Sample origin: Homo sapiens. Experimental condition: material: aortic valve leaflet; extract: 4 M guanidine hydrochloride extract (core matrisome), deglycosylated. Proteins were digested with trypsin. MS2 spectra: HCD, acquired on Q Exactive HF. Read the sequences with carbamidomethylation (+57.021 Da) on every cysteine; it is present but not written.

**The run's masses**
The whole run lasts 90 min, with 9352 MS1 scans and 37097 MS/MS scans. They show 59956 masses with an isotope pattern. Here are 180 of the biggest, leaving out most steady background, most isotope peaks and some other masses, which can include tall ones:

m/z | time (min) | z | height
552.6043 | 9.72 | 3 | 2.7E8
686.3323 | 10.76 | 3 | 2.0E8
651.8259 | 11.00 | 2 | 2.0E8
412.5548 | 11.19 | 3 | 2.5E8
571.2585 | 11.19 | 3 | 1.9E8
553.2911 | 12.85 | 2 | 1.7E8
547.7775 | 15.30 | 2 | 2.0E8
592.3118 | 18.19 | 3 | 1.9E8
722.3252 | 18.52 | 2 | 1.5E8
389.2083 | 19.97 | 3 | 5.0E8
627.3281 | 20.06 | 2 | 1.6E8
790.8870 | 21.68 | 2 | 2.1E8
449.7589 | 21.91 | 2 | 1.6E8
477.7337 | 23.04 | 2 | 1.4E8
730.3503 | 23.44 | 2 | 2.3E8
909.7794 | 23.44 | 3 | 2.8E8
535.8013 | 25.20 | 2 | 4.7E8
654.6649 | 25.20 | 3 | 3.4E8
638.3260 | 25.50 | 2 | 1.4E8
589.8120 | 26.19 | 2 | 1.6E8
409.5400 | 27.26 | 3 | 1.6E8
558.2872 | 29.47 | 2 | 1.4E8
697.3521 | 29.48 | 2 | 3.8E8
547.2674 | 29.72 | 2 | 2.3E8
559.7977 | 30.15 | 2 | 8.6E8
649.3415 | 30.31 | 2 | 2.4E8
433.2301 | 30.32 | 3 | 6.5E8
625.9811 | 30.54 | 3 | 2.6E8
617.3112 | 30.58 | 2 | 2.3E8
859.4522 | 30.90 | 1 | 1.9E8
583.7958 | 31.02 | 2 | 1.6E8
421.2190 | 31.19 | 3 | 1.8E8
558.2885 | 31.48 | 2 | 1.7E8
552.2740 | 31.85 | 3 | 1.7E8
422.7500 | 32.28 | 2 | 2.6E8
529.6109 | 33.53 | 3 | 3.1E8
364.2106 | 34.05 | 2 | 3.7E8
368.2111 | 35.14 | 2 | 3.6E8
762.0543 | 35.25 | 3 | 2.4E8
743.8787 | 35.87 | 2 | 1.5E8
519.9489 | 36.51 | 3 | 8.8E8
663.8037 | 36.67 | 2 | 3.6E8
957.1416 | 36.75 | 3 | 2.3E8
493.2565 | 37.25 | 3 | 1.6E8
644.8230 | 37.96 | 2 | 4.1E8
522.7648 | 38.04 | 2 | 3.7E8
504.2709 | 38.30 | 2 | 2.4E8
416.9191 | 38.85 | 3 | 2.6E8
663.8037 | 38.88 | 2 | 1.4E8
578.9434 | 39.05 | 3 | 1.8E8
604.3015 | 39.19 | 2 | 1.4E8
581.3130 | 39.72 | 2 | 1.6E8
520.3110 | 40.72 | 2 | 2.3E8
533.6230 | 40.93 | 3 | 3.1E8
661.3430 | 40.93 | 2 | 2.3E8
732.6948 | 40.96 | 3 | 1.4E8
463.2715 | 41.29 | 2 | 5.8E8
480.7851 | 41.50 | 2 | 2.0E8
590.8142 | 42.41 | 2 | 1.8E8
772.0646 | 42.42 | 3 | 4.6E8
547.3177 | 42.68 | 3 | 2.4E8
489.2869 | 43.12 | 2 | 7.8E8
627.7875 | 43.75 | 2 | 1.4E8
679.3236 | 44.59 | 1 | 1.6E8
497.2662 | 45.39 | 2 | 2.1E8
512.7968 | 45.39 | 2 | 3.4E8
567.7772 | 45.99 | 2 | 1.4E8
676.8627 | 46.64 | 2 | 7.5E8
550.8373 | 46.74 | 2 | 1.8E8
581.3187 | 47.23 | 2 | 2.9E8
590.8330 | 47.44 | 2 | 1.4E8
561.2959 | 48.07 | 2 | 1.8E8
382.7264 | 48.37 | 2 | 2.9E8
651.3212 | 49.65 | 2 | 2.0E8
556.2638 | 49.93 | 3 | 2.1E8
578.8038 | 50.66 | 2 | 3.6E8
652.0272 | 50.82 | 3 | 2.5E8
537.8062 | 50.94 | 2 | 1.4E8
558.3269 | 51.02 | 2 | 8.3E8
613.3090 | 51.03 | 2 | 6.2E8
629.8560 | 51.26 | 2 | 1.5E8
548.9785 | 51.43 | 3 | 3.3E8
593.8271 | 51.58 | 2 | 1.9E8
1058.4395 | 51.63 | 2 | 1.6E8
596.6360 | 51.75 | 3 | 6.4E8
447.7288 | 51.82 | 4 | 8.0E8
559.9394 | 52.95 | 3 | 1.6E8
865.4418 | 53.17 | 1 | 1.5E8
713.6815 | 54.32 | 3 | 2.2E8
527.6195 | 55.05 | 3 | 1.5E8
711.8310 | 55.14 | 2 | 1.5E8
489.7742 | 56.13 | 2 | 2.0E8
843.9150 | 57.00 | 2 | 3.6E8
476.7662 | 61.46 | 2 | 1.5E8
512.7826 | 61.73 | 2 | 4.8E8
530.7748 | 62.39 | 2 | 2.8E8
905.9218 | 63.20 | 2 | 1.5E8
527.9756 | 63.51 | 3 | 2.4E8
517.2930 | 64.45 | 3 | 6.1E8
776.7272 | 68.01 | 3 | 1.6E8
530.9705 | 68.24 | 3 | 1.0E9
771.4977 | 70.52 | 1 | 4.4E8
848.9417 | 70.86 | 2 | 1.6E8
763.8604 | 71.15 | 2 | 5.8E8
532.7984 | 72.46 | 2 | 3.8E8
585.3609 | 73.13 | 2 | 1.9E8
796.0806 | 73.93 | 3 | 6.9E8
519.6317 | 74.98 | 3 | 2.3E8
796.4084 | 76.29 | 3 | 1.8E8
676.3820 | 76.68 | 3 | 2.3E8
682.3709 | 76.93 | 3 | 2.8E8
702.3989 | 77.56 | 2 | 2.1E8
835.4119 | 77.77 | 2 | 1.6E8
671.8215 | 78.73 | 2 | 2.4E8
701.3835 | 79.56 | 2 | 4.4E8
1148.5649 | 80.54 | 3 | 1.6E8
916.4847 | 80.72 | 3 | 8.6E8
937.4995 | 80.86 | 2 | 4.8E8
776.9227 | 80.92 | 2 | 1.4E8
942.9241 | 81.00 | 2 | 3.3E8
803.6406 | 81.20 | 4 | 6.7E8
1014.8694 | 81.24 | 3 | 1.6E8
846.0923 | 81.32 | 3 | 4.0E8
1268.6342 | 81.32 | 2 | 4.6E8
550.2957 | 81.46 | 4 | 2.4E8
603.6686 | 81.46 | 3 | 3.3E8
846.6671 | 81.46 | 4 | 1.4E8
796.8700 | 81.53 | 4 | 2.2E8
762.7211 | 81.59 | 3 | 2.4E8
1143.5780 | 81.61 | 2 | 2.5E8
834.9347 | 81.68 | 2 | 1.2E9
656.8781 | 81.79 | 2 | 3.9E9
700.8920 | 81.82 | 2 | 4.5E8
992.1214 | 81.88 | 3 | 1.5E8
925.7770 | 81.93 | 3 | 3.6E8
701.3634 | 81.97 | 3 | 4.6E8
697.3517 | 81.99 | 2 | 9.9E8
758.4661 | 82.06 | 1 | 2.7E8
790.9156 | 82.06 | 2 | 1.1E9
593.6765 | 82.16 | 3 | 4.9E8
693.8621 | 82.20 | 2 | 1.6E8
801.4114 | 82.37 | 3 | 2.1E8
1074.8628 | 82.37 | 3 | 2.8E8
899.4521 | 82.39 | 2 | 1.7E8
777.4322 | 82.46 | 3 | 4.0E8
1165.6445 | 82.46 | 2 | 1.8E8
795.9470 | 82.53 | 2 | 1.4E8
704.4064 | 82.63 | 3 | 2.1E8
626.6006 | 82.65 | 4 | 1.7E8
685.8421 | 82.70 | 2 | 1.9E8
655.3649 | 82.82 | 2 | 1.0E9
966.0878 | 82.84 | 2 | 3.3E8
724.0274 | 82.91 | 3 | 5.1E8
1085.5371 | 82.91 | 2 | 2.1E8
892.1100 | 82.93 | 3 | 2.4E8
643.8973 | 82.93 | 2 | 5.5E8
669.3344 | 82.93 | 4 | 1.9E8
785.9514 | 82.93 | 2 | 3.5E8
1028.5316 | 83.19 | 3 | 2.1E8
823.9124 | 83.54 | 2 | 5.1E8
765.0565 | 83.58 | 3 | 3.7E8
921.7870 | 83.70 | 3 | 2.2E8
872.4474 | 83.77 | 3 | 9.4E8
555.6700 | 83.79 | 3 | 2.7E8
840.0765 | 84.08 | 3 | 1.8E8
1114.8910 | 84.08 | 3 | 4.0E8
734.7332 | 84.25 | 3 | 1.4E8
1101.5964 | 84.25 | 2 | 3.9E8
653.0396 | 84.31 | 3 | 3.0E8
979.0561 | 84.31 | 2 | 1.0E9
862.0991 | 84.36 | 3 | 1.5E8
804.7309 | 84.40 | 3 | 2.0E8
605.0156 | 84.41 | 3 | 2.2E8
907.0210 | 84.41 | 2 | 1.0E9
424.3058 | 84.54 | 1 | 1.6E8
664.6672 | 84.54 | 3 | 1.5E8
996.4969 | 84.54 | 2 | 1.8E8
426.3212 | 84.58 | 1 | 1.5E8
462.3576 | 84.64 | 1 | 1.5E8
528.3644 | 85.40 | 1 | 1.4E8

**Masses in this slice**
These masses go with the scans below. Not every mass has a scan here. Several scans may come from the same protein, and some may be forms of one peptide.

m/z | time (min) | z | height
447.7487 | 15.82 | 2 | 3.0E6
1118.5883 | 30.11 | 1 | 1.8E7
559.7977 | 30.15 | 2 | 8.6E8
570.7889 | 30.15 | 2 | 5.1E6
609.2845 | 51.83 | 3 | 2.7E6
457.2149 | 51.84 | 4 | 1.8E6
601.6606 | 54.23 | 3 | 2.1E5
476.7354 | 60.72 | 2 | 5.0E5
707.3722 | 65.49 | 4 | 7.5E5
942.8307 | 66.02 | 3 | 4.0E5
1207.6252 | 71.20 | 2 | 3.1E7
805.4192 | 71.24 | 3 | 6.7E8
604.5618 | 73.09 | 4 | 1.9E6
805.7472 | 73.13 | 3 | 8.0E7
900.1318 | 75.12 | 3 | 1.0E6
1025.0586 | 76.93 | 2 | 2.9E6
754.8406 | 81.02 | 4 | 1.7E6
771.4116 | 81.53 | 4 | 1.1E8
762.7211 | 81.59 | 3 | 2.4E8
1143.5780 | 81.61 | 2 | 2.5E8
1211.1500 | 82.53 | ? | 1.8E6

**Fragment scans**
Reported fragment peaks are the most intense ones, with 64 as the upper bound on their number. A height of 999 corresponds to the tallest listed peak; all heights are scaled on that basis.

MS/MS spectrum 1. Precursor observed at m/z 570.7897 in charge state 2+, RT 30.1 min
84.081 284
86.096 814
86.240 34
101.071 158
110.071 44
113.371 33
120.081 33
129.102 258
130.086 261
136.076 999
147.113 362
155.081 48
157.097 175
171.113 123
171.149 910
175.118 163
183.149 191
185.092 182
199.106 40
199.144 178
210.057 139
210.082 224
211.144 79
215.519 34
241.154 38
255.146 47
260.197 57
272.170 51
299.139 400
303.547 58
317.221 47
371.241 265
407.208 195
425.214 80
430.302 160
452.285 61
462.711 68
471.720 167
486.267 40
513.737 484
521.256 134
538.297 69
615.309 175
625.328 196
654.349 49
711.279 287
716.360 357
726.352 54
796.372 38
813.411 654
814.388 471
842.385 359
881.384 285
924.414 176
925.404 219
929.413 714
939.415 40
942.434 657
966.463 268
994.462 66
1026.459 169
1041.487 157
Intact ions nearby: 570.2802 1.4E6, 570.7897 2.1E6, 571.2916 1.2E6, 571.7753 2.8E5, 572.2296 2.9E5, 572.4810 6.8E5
Ions assigned: y1 at 147.113; y2 at 260.197; y3 at 317.221; y4 at 430.302; y6 at 654.349; y7 at 814.388; y8 at 942.434; y8^2+ at 471.720; y9 at 1041.487; y9^2+ at 521.256; b2 at 199.144; b6 at 711.279; b8 at 881.384; b9 at 994.462; y1-H2O at 129.102; y1-NH3 at 130.086; y7-H2O at 796.372; y8-H2O at 924.414; y8-NH3 at 925.404; y8-H2O^2+ at 462.711; a2 at 171.149; int. LG at 171.113; imm. K-NH3 at 84.081; imm. L/I at 86.096; imm. Q at 101.071
Leading candidate: VVQCSDLGLK plus a sodium ion in place of a proton (+21.982 Da), site not determined, probability 90%
Source protein: Biglycan (BGN, P21810)

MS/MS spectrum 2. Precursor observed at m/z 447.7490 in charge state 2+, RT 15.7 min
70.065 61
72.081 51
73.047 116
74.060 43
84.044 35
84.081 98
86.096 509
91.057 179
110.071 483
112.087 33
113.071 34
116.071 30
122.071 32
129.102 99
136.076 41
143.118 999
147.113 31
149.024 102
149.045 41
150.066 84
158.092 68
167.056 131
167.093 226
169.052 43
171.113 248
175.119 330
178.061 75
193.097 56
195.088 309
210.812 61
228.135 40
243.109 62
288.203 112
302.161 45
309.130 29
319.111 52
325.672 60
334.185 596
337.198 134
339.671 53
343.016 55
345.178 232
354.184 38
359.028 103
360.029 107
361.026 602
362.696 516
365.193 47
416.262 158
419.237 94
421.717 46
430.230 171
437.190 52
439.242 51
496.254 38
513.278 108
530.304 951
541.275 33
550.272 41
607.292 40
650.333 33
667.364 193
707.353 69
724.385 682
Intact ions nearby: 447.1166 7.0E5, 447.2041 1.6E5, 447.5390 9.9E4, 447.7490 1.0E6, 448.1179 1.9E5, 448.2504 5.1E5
Ions assigned: y1 at 175.119; y2 at 288.203; y5 at 530.304; y6 at 667.364; y6^2+ at 334.185; b2 at 228.135; b3 at 365.193; b6 at 607.292; y1-NH3 at 158.092; y5-NH3 at 513.278; y6-NH3 at 650.333; y6-NH3^2+ at 325.672; a3 at 337.198; int. GNA at 243.109; int. HGN at 309.130; imm. L/I at 86.096; imm. H at 110.071; imm. R-NH3 at 112.087
Leading candidate: NIHGNALR, probability 85%
Source protein: Cytospin-B (SPECC1, Q5M775)

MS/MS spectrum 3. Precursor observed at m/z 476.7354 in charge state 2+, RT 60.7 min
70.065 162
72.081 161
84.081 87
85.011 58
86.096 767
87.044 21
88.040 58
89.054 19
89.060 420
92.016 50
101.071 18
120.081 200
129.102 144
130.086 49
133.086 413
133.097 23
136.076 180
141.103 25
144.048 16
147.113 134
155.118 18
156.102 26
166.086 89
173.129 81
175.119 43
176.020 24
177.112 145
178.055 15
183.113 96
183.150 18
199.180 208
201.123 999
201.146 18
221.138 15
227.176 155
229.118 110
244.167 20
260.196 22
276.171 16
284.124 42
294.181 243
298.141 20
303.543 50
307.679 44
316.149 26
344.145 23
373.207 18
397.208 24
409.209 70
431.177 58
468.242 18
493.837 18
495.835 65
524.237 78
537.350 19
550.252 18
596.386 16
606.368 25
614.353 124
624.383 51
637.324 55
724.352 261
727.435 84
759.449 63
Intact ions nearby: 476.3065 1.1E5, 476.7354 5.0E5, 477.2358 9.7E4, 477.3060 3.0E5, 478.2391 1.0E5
Ions assigned: y1 at 147.113; y2 at 294.181; y3 at 409.209; y4 at 524.237; y5 at 637.324; y6 at 724.352; b2 at 229.118; b3 at 316.149; y1-H2O at 129.102; y1-NH3 at 130.086; y2-H2O at 276.171; b3-H2O at 298.141; a1 at 88.040; a2 at 201.123; int. LDD at 344.145; int. SLDD at 431.177; imm. K-NH3 at 84.081; imm. L/I at 86.096; imm. F at 120.081
Leading candidate: DLSLDDFK, probability 99%
Source protein: Thioredoxin-dependent peroxide reductase, mitochondrial (PRDX3, P30048)

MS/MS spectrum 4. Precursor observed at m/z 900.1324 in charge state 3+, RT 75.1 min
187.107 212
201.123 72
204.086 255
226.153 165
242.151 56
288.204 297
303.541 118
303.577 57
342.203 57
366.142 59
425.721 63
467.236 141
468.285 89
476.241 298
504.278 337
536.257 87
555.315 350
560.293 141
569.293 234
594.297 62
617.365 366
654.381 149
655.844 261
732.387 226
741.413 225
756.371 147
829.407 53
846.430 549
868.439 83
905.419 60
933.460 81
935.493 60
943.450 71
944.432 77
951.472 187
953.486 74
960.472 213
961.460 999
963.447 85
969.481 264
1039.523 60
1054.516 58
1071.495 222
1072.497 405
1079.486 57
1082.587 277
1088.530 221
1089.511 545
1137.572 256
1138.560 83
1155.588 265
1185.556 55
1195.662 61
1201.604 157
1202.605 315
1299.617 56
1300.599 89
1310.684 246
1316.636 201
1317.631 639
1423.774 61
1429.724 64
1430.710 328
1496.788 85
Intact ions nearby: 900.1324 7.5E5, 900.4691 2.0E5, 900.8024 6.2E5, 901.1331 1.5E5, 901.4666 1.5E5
Ions assigned: y2 at 288.204; y4 at 504.278; y5 at 617.365; y6 at 732.387; y7 at 846.430; y8 at 961.460; y9 at 1089.511; y10 at 1202.605; y11 at 1317.631; y12 at 1430.710; b2 at 187.107; b6 at 654.381; b7 at 741.413; b9 at 953.486; b11 at 1155.588; b14 at 1496.788; y7-NH3 at 829.407; y8-H2O at 943.450; y8-NH3 at 944.432; y9-H2O at 1071.495; y9-NH3 at 1072.497; y9-H2O^2+ at 536.257; y10-NH3 at 1185.556; y11-H2O at 1299.617; y11-NH3 at 1300.599; b9-H2O at 935.493; b11-H2O at 1137.572; b11-NH3 at 1138.560; b11-H2O^2+ at 569.293; int. IS at 201.123; int. PK at 226.153; int. LQ at 242.151; int. LLD at 342.203; int. PKEIS at 555.315
Leading candidate: SVPKEISPDTTLLDLQN(deam)NDISELR, probability 95%
Source protein: Biglycan (BGN, P21810)

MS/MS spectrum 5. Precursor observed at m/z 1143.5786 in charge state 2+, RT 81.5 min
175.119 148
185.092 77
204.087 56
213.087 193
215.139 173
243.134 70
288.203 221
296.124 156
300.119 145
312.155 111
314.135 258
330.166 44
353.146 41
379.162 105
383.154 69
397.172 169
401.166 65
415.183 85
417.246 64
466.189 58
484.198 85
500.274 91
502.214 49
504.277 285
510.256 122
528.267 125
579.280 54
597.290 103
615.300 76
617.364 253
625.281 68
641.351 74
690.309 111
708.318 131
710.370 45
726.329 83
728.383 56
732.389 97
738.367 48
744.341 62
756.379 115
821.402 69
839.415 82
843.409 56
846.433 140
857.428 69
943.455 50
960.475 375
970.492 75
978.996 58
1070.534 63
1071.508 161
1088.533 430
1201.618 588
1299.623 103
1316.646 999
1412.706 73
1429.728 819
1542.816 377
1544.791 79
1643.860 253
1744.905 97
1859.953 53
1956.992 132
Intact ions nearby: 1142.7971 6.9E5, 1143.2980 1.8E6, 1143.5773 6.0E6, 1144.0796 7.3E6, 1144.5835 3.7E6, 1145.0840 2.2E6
Against scan 4, the neutral mass is about 412.23 Da lighter. The peaks in common include scan 4's y2, y4, y5, y6 and y7.
Ions assigned: y1 at 175.119; y2 at 288.203; y3 at 417.246; y4 at 504.277; y5 at 617.364; y6 at 732.389; y7 at 846.433; y8 at 960.475; y9 at 1088.533; y10 at 1201.618; y11 at 1316.646; y12 at 1429.728; y13 at 1542.816; y14 at 1643.860; y15 at 1744.905; y17 at 1956.992; y17^2+ at 978.996; b2 at 243.134; b3 at 330.166; b7 at 744.341; b8 at 857.428; y8-NH3 at 943.455; y9-NH3 at 1071.508; y11-NH3 at 1299.623; y12-NH3 at 1412.706; b3-H2O at 312.155; b6-H2O at 625.281; b7-H2O at 726.329; b8-H2O at 839.415; a2 at 215.139; int. SP at 185.092; int. PD at 213.087; int. PDT-H2O at 296.124; int. SPD at 300.119; int. PDT at 314.135; int. SPDT at 401.166; int. PDTT at 415.183; int. PDTTL at 528.267; int. PDTTLL at 641.351
Leading candidate: EISPDTTLLDLQNNDISELR, probability 99%
Source protein: Biglycan (BGN, P21810)

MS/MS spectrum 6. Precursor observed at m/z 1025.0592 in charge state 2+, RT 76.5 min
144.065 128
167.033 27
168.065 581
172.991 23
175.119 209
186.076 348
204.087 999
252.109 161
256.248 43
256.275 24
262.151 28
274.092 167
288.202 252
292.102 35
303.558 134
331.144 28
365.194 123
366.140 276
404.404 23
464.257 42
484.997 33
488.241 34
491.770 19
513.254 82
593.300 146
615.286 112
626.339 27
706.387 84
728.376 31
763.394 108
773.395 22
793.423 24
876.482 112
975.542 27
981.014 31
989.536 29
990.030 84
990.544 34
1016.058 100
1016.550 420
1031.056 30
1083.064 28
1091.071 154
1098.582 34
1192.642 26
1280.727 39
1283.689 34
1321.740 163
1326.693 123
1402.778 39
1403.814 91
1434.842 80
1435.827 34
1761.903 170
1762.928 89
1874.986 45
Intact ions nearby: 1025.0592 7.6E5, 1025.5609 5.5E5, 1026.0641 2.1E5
Ions assigned: y1 at 175.119; y2 at 288.202; y12 at 1321.740; y13 at 1434.842; y14^2+ at 793.423; b2 at 252.109; b3 at 365.194; b4 at 464.257; b5 at 615.286; b6 at 728.376; b16 at 1761.903; b17 at 1874.986; prec-H2O^2+ at 1016.058; prec-NH3^2+ at 1016.550
Leading candidate: NHLVEIPPNLPSSLVELR plus a sodium ion in place of a proton (+21.982 Da), site not determined, probability 40%
Source protein: Biglycan (BGN, P21810), if the peptide is right

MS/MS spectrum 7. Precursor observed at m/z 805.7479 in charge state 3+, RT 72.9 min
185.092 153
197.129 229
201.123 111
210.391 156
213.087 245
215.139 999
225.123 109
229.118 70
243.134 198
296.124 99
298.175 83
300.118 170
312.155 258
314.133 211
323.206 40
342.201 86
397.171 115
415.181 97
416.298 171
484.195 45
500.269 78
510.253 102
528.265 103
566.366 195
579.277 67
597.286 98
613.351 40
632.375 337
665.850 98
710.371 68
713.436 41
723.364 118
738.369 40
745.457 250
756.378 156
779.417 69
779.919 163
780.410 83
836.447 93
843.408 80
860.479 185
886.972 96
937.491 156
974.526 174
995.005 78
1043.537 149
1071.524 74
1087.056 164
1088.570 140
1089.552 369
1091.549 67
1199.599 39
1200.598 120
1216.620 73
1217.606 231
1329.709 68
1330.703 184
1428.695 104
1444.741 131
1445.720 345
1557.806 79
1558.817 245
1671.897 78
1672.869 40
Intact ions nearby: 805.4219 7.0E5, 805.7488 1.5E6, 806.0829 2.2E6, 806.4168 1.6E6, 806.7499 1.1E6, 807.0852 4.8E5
Against scan 5, this peptide measures about 129.08 Da heavier. Shared peaks include that scan's b2. Moved by the same mass: that scan's y8 to 1089.552 (y9 here), y9 to 1217.606 (y10 here), y10 to 1330.703 (y11 here), y11 to 1445.720 (y12 here), y12 to 1558.817 (y13 here).
Ions assigned: y3 at 416.298; y5 at 632.375; y6 at 745.457; y7 at 860.479; y8 at 974.526; y9 at 1089.552; y10 at 1217.606; y11 at 1330.703; y11^2+ at 665.850; y12 at 1445.720; y12^2+ at 723.364; y13 at 1558.817; y14 at 1671.897; y14^2+ at 836.447; y15^2+ at 886.972; y16^2+ at 937.491; y17^2+ at 995.005; y18^2+ at 1043.537; y19^2+ at 1087.056; b2 at 243.134; y10-H2O at 1199.599; y10-NH3 at 1200.598; y12-NH3 at 1428.695; b2-H2O at 225.123; b3-H2O at 312.155; a2 at 215.139; int. SP at 185.092; int. IS at 201.123; int. PD at 213.087; int. LD at 229.118; int. PDT-H2O at 296.124; int. ISP at 298.175; int. SPD at 300.118; int. PDT at 314.133; int. LLD at 342.201; int. PDTT at 415.181; int. PDTTL at 528.265
Leading candidate: EISPDTTLLDLQN(deam)NDISELRK, probability 70%; alternatively EISPDTTLLDLQ(deam)NNDISELRK, probability 20%
These differ only in where the modification sits.
Source protein: Biglycan (BGN, P21810)

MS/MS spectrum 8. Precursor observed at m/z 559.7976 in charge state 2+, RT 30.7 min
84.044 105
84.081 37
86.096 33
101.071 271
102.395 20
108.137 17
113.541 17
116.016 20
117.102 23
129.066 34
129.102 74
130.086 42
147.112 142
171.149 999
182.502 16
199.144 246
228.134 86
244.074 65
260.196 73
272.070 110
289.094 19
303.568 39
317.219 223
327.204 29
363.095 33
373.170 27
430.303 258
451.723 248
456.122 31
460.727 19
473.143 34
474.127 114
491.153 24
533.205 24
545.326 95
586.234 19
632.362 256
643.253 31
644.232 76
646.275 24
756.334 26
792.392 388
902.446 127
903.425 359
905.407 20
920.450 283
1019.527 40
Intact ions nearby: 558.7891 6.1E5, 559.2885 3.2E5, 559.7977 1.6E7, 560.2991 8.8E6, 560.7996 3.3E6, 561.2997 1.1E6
Relative to scan 1, this peptide measures about 21.98 Da lighter. The peaks in common include that scan's b2, y1, y2, y3 and y4. Moved by the same mass, divided by the ion's charge: that scan's y6 to 632.362, y7 to 792.392, y8 to 920.450, y8^2+ to 460.727.
Ions assigned: y1 at 147.112; y2 at 260.196; y3 at 317.219; y4 at 430.303; y5 at 545.326; y6 at 632.362; y7 at 792.392; y8 at 920.450; y8^2+ at 460.727; y9 at 1019.527; b2 at 199.144; b3 at 327.204; y1-H2O at 129.102; y1-NH3 at 130.086; y8-H2O at 902.446; y8-NH3 at 903.425; y8-H2O^2+ at 451.723; a2 at 171.149; int. VQ at 228.134; int. QC at 289.094; int. CSD at 363.095; int. SDLG at 373.170; int. QCSD at 491.153; imm. Q-NH3 at 84.044; imm. K-NH3 at 84.081; imm. L/I at 86.096; imm. Q at 101.071
Leading candidate: VVQCSDLGLK, probability 99%
Source protein: Biglycan (BGN, P21810)

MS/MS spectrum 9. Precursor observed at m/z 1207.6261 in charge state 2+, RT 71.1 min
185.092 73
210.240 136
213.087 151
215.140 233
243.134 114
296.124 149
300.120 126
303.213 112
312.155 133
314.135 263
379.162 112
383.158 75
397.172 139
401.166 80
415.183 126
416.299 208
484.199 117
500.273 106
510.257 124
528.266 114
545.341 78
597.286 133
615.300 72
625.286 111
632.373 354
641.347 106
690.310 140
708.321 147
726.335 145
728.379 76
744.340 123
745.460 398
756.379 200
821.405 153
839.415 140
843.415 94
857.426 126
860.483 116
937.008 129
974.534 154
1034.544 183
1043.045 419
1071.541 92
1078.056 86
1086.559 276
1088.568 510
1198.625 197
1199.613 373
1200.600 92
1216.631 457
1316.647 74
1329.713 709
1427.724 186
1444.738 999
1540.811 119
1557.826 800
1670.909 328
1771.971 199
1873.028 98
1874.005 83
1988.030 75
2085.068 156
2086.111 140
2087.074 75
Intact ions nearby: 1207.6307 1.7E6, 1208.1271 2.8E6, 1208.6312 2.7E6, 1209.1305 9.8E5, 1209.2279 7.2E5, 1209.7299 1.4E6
Compared with scan 5, this peptide measures about 128.09 Da heavier. Recurring here: scan 5's b2, b7 and b8. Shifted by that mass: scan 5's y1 to 303.213 (y2 here), y2 to 416.299 (y3 here), y3 to 545.341 (y4 here), y4 to 632.373 (y5 here), y5 to 745.460 (y6 here).
Ions assigned: y2 at 303.213; y3 at 416.299; y4 at 545.341; y5 at 632.373; y6 at 745.460; y7 at 860.483; y8 at 974.534; y9 at 1088.568; y10 at 1216.631; y11 at 1329.713; y12 at 1444.738; y13 at 1557.826; y14 at 1670.909; y15 at 1771.971; y16^2+ at 937.008; y17 at 1988.030; y18 at 2085.068; y18^2+ at 1043.045; y19^2+ at 1086.559; b2 at 243.134; b7 at 744.340; b8 at 857.426; b11 at 1198.625; y9-NH3 at 1071.541; y10-NH3 at 1199.613; y12-NH3 at 1427.724; y13-NH3 at 1540.811; y18-NH3^2+ at 1034.544; y19-NH3^2+ at 1078.056; b3-H2O at 312.155; b6-H2O at 625.286; b7-H2O at 726.335; b8-H2O at 839.415; a2 at 215.140; int. SP at 185.092; int. PD at 213.087; int. PDT-H2O at 296.124; int. SPD at 300.120; int. PDT at 314.135; int. SPDT at 401.166; int. PDTT at 415.183; int. PDTTL at 528.266; int. PDTTLL at 641.347
Leading candidate: EISPDTTLLDLQNNDISELRK, probability 99%
Source protein: Biglycan (BGN, P21810)

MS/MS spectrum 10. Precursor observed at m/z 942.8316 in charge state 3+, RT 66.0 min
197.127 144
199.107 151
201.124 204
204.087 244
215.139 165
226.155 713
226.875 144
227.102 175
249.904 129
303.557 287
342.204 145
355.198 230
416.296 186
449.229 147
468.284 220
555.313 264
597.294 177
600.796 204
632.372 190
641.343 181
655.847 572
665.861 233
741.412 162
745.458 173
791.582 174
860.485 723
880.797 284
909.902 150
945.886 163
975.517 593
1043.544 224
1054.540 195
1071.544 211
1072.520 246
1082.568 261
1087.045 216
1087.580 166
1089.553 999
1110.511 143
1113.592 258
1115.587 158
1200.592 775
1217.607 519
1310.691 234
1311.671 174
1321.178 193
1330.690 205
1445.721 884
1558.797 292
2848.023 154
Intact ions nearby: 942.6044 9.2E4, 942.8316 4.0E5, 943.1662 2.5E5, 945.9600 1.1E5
Against scan 4, the neutral mass is about 128.10 Da heavier. Recurring here: that scan's b7. Moved by the same mass: scan 4's y2 to 416.296 (y3 here), y4 to 632.372 (y5 here), y5 to 745.458 (y6 here), y6 to 860.485 (y7 here), y8 to 1089.553 (y9 here).
Ions assigned: y3 at 416.296; y5 at 632.372; y6 at 745.458; y7 at 860.485; y8 at 975.517; y9 at 1089.553; y10 at 1217.607; y11 at 1330.690; y11^2+ at 665.861; y12 at 1445.721; y13 at 1558.797; y18^2+ at 1043.544; y19^2+ at 1087.045; y23^3+ at 880.797; b7 at 741.412; b10 at 1054.540; y9-H2O at 1071.544; y9-NH3 at 1072.520; y10-NH3 at 1200.592; y10-NH3^2+ at 600.796; y23-H2O^2+ at 1311.671; int. VP at 197.127; int. IS at 201.124; int. TL at 215.139; int. PK at 226.155; int. LLD at 342.204; int. PKE at 355.198; int. PKEI at 468.284; int. PKEIS at 555.313
Leading candidate: SVPKEISPDTTLLDLQNN(deam)DISELRK, probability 98%
Source protein: Biglycan (BGN, P21810)

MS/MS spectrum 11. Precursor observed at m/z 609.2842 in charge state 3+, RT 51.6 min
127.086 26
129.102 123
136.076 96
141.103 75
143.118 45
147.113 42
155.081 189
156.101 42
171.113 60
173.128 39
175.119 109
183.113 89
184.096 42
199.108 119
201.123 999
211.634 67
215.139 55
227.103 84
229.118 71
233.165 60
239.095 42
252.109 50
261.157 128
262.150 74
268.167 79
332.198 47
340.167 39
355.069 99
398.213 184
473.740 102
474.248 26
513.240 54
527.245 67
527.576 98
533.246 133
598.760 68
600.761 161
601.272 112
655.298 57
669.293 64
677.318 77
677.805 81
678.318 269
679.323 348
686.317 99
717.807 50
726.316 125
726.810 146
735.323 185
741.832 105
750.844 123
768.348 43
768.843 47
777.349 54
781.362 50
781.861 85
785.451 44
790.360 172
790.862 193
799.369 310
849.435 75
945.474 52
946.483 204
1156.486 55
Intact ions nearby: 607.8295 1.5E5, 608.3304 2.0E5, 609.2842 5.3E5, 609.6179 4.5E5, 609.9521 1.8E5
Ions assigned: y1 at 147.113; y2 at 261.157; y3 at 398.213; y4 at 513.240; y11^2+ at 686.317; y12^2+ at 750.844; y13^2+ at 799.369; y13^3+ at 533.246; b2 at 229.118; b10^2+ at 600.761; y1-H2O at 129.102; y11-H2O^2+ at 677.318; y11-NH3^2+ at 677.805; y12-H2O^2+ at 741.832; y13-H2O^2+ at 790.360; y13-NH3^2+ at 790.862; a2 at 201.123
Leading candidate: DLPETLNELHLDHNK + a calcium ion in place of two protons (+37.947 Da) (site open), probability 90%
Source protein: Biglycan (BGN, P21810)

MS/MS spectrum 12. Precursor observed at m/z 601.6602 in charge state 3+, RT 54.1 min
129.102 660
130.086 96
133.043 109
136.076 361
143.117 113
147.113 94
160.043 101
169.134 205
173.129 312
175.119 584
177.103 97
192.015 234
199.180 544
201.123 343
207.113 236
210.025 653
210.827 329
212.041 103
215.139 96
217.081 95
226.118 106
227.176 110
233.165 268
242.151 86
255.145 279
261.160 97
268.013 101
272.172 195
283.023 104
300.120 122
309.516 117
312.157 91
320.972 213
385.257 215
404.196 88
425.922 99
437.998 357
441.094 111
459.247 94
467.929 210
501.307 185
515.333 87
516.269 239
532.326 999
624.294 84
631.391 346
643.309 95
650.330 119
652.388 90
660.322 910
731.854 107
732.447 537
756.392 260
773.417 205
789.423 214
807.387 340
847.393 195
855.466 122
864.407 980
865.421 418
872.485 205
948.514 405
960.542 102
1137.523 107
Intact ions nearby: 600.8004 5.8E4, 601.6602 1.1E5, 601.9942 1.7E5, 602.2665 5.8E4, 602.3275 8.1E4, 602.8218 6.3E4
Ions assigned: y1 at 175.119; y2 at 272.172; y3 at 385.257; y4 at 532.326; y5 at 631.391; y6 at 732.447; y8 at 948.514; b8 at 756.392; b9 at 855.466; y2-NH3 at 255.145
Leading candidate: N(deam)GKPVTTGVSETVFLPR, probability 90%
Source protein: HLA class II histocompatibility antigen, DR alpha chain (HLA-DRA, P01903)

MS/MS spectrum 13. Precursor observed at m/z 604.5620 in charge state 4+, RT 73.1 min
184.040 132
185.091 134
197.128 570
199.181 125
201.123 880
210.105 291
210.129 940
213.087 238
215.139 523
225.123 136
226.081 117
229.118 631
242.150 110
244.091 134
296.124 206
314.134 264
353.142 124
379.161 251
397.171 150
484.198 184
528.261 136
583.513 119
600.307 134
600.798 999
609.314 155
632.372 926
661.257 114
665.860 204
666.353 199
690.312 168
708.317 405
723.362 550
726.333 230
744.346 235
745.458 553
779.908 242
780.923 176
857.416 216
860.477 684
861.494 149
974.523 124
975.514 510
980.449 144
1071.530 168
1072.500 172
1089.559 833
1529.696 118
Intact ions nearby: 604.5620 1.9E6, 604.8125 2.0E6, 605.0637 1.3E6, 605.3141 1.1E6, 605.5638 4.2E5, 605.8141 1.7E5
Relative to scan 9, the neutral mass is about 0.98 Da heavier. The peaks in common include scan 9's b7, b8, y5, y6 and y7. Shifted by that mass: scan 9's y8 to 975.514, y9 to 1089.559.
Ions assigned: y5 at 632.372; y6 at 745.458; y7 at 860.477; y8 at 975.514; y9 at 1089.559; y10^2+ at 609.314; y11^2+ at 665.860; y12^2+ at 723.362; y13^2+ at 779.908; b7 at 744.346; b8 at 857.416; y9-H2O at 1071.530; y10-NH3^2+ at 600.798; b2-H2O at 225.123; b7-H2O at 726.333; a2 at 215.139; prec-NH3^4+ at 600.307; int. SP at 185.091; int. IS at 201.123; int. PD at 213.087; int. LD at 229.118; int. LQ at 242.150; int. PDT-H2O at 296.124; int. PDT at 314.134
Leading candidate: EISPDTTLLDLQNN(deam)DISELRK, probability 75%; alternatively EISPDTTLLDLQN(deam)NDISELRK, probability 25%
These differ only in where the modification sits.
Source protein: Biglycan (BGN, P21810)

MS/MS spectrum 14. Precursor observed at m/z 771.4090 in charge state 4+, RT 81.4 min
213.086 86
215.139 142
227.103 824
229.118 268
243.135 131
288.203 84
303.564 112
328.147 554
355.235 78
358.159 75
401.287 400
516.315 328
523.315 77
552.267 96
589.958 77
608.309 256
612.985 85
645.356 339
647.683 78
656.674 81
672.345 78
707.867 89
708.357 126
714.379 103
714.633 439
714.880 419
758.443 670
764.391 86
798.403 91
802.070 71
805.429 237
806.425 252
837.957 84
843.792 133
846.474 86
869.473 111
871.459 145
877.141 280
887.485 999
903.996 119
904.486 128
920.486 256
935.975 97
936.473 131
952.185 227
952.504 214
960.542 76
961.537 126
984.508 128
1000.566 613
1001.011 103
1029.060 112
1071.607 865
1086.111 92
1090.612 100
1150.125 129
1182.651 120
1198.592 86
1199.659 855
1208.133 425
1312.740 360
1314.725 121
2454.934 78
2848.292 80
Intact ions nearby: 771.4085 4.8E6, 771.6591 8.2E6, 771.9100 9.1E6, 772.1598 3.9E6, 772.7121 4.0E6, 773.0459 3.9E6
Ions assigned: y2 at 288.203; y3 at 401.287; y4 at 516.315; y5 at 645.356; y6 at 758.443; y7 at 887.485; y8 at 1000.566; y9 at 1071.607; y10 at 1199.659; y11 at 1312.740; y14^2+ at 846.474; y15^2+ at 903.996; y16^2+ at 960.542; y17^2+ at 1029.060; y19^2+ at 1150.125; y20^3+ at 805.429; y24^4+ at 714.379; b2 at 229.118; y7-H2O at 869.473; y10-NH3 at 1182.651; y14-NH3^2+ at 837.957; int. TL at 215.139; int. PE at 227.103; int. EL at 243.135; int. LN(deam)E at 358.159
Leading candidate: DLPETLN(deam)ELHLDHNKIQAIELEDLLR, probability 50%; alternatively DLPETLNELHLDHNKIQAIELEDLLR at M+1, probability 45%
A deamidated peptide is hard to tell from a heavier isotope of the unmodified one.
Source protein: Biglycan (BGN, P21810)

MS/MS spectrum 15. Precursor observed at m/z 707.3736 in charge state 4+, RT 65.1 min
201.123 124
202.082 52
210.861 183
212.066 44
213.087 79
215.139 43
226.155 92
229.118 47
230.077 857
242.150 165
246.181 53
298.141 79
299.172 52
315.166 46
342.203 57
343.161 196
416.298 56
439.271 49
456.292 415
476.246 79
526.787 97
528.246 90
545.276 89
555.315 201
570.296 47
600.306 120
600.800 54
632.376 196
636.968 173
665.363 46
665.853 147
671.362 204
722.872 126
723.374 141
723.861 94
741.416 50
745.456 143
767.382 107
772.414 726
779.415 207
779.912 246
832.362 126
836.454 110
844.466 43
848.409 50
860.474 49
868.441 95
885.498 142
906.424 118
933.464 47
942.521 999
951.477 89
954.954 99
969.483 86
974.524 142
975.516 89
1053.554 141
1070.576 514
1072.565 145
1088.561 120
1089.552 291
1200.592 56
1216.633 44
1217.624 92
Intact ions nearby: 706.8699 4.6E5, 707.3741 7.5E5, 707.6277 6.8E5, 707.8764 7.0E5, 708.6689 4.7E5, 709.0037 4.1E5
Same neutral mass as scan 10, in a different charge state. A modification may sit on another residue here, which would move the fragments between the two sites. Recurring here: scan 10's b7, y3, y5, y6, y7, y9, y10 and y11^2+.
Ions assigned: y3 at 416.298; y5 at 632.376; y6 at 745.456; y7 at 860.474; y8 at 974.524; y9 at 1089.552; y9^2+ at 545.276; y10 at 1217.624; y11^2+ at 665.853; y12^2+ at 723.374; y13^2+ at 779.912; y14^2+ at 836.454; b7 at 741.416; y10-NH3 at 1200.592; y10-H2O^2+ at 600.306; y10-NH3^2+ at 600.800; int. LLD at 342.203; int. NDI at 343.161; int. PKEIS at 555.315
Leading candidate: SVPKEISPDTTLLDLQN(deam)NDISELRK, probability 55%; alternatively SVPKEISPDTTLLDLQNN(deam)DISELRK, probability 45%
These differ only in where the modification sits.
Source protein: Biglycan (BGN, P21810)

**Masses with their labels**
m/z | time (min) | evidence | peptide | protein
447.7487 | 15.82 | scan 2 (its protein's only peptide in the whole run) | NIHGNALR | SPECC1 (rests on one peptide)
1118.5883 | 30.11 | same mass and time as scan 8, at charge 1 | VVQCSDLGLK | BGN
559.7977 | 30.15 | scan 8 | VVQCSDLGLK | BGN
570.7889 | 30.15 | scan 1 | VVQCSDLGLK + a sodium ion in place of a proton (+21.982 Da) (site open) | BGN
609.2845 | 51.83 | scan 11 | DLPETLNELHLDHNK + a calcium ion in place of two protons (+37.947 Da) (site open) | BGN
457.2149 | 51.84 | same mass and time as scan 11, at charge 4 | DLPETLNELHLDHNK and a calcium ion in place of two protons (+37.947 Da), position not fixed by the fragments | BGN
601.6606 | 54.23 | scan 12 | N(deam)GKPVTTGVSETVFLPR | HLA-DRA
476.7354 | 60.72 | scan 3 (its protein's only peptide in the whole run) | DLSLDDFK | PRDX3 (rests on one peptide)
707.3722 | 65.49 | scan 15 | SVPKEISPDTTLLDLQN(deam)NDISELRK (site uncertain) | BGN
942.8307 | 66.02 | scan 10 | SVPKEISPDTTLLDLQNN(deam)DISELRK | BGN
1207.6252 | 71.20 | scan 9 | EISPDTTLLDLQNNDISELRK | BGN
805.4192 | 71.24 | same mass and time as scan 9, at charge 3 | EISPDTTLLDLQNNDISELRK | BGN
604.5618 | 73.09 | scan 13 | EISPDTTLLDLQNN(deam)DISELRK (site uncertain) | BGN
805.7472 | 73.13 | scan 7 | EISPDTTLLDLQN(deam)NDISELRK (site uncertain) | BGN
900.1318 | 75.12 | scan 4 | SVPKEISPDTTLLDLQN(deam)NDISELR | BGN
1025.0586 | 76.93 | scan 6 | NHLVEIPPNLPSSLVELR, carrying a sodium ion in place of a proton (+21.982 Da) at an undetermined site (only a guess) | BGN, if the peptide is right
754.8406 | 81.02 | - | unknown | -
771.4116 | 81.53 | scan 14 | DLPETLN(deam)ELHLDHNKIQAIELEDLLR (uncertain) | BGN
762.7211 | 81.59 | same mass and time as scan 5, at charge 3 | EISPDTTLLDLQNNDISELR | BGN
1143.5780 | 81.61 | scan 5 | EISPDTTLLDLQNNDISELR | BGN
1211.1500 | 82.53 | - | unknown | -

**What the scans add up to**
- Scans 1, 4, 5, 7, 8, 9, 10, 11, 13, 14 and 15: 7 peptides of Biglycan (BGN, P21810). These scans cover residues 73-107 and 226-251 of its 368 residues. Scan 6 may belong here too.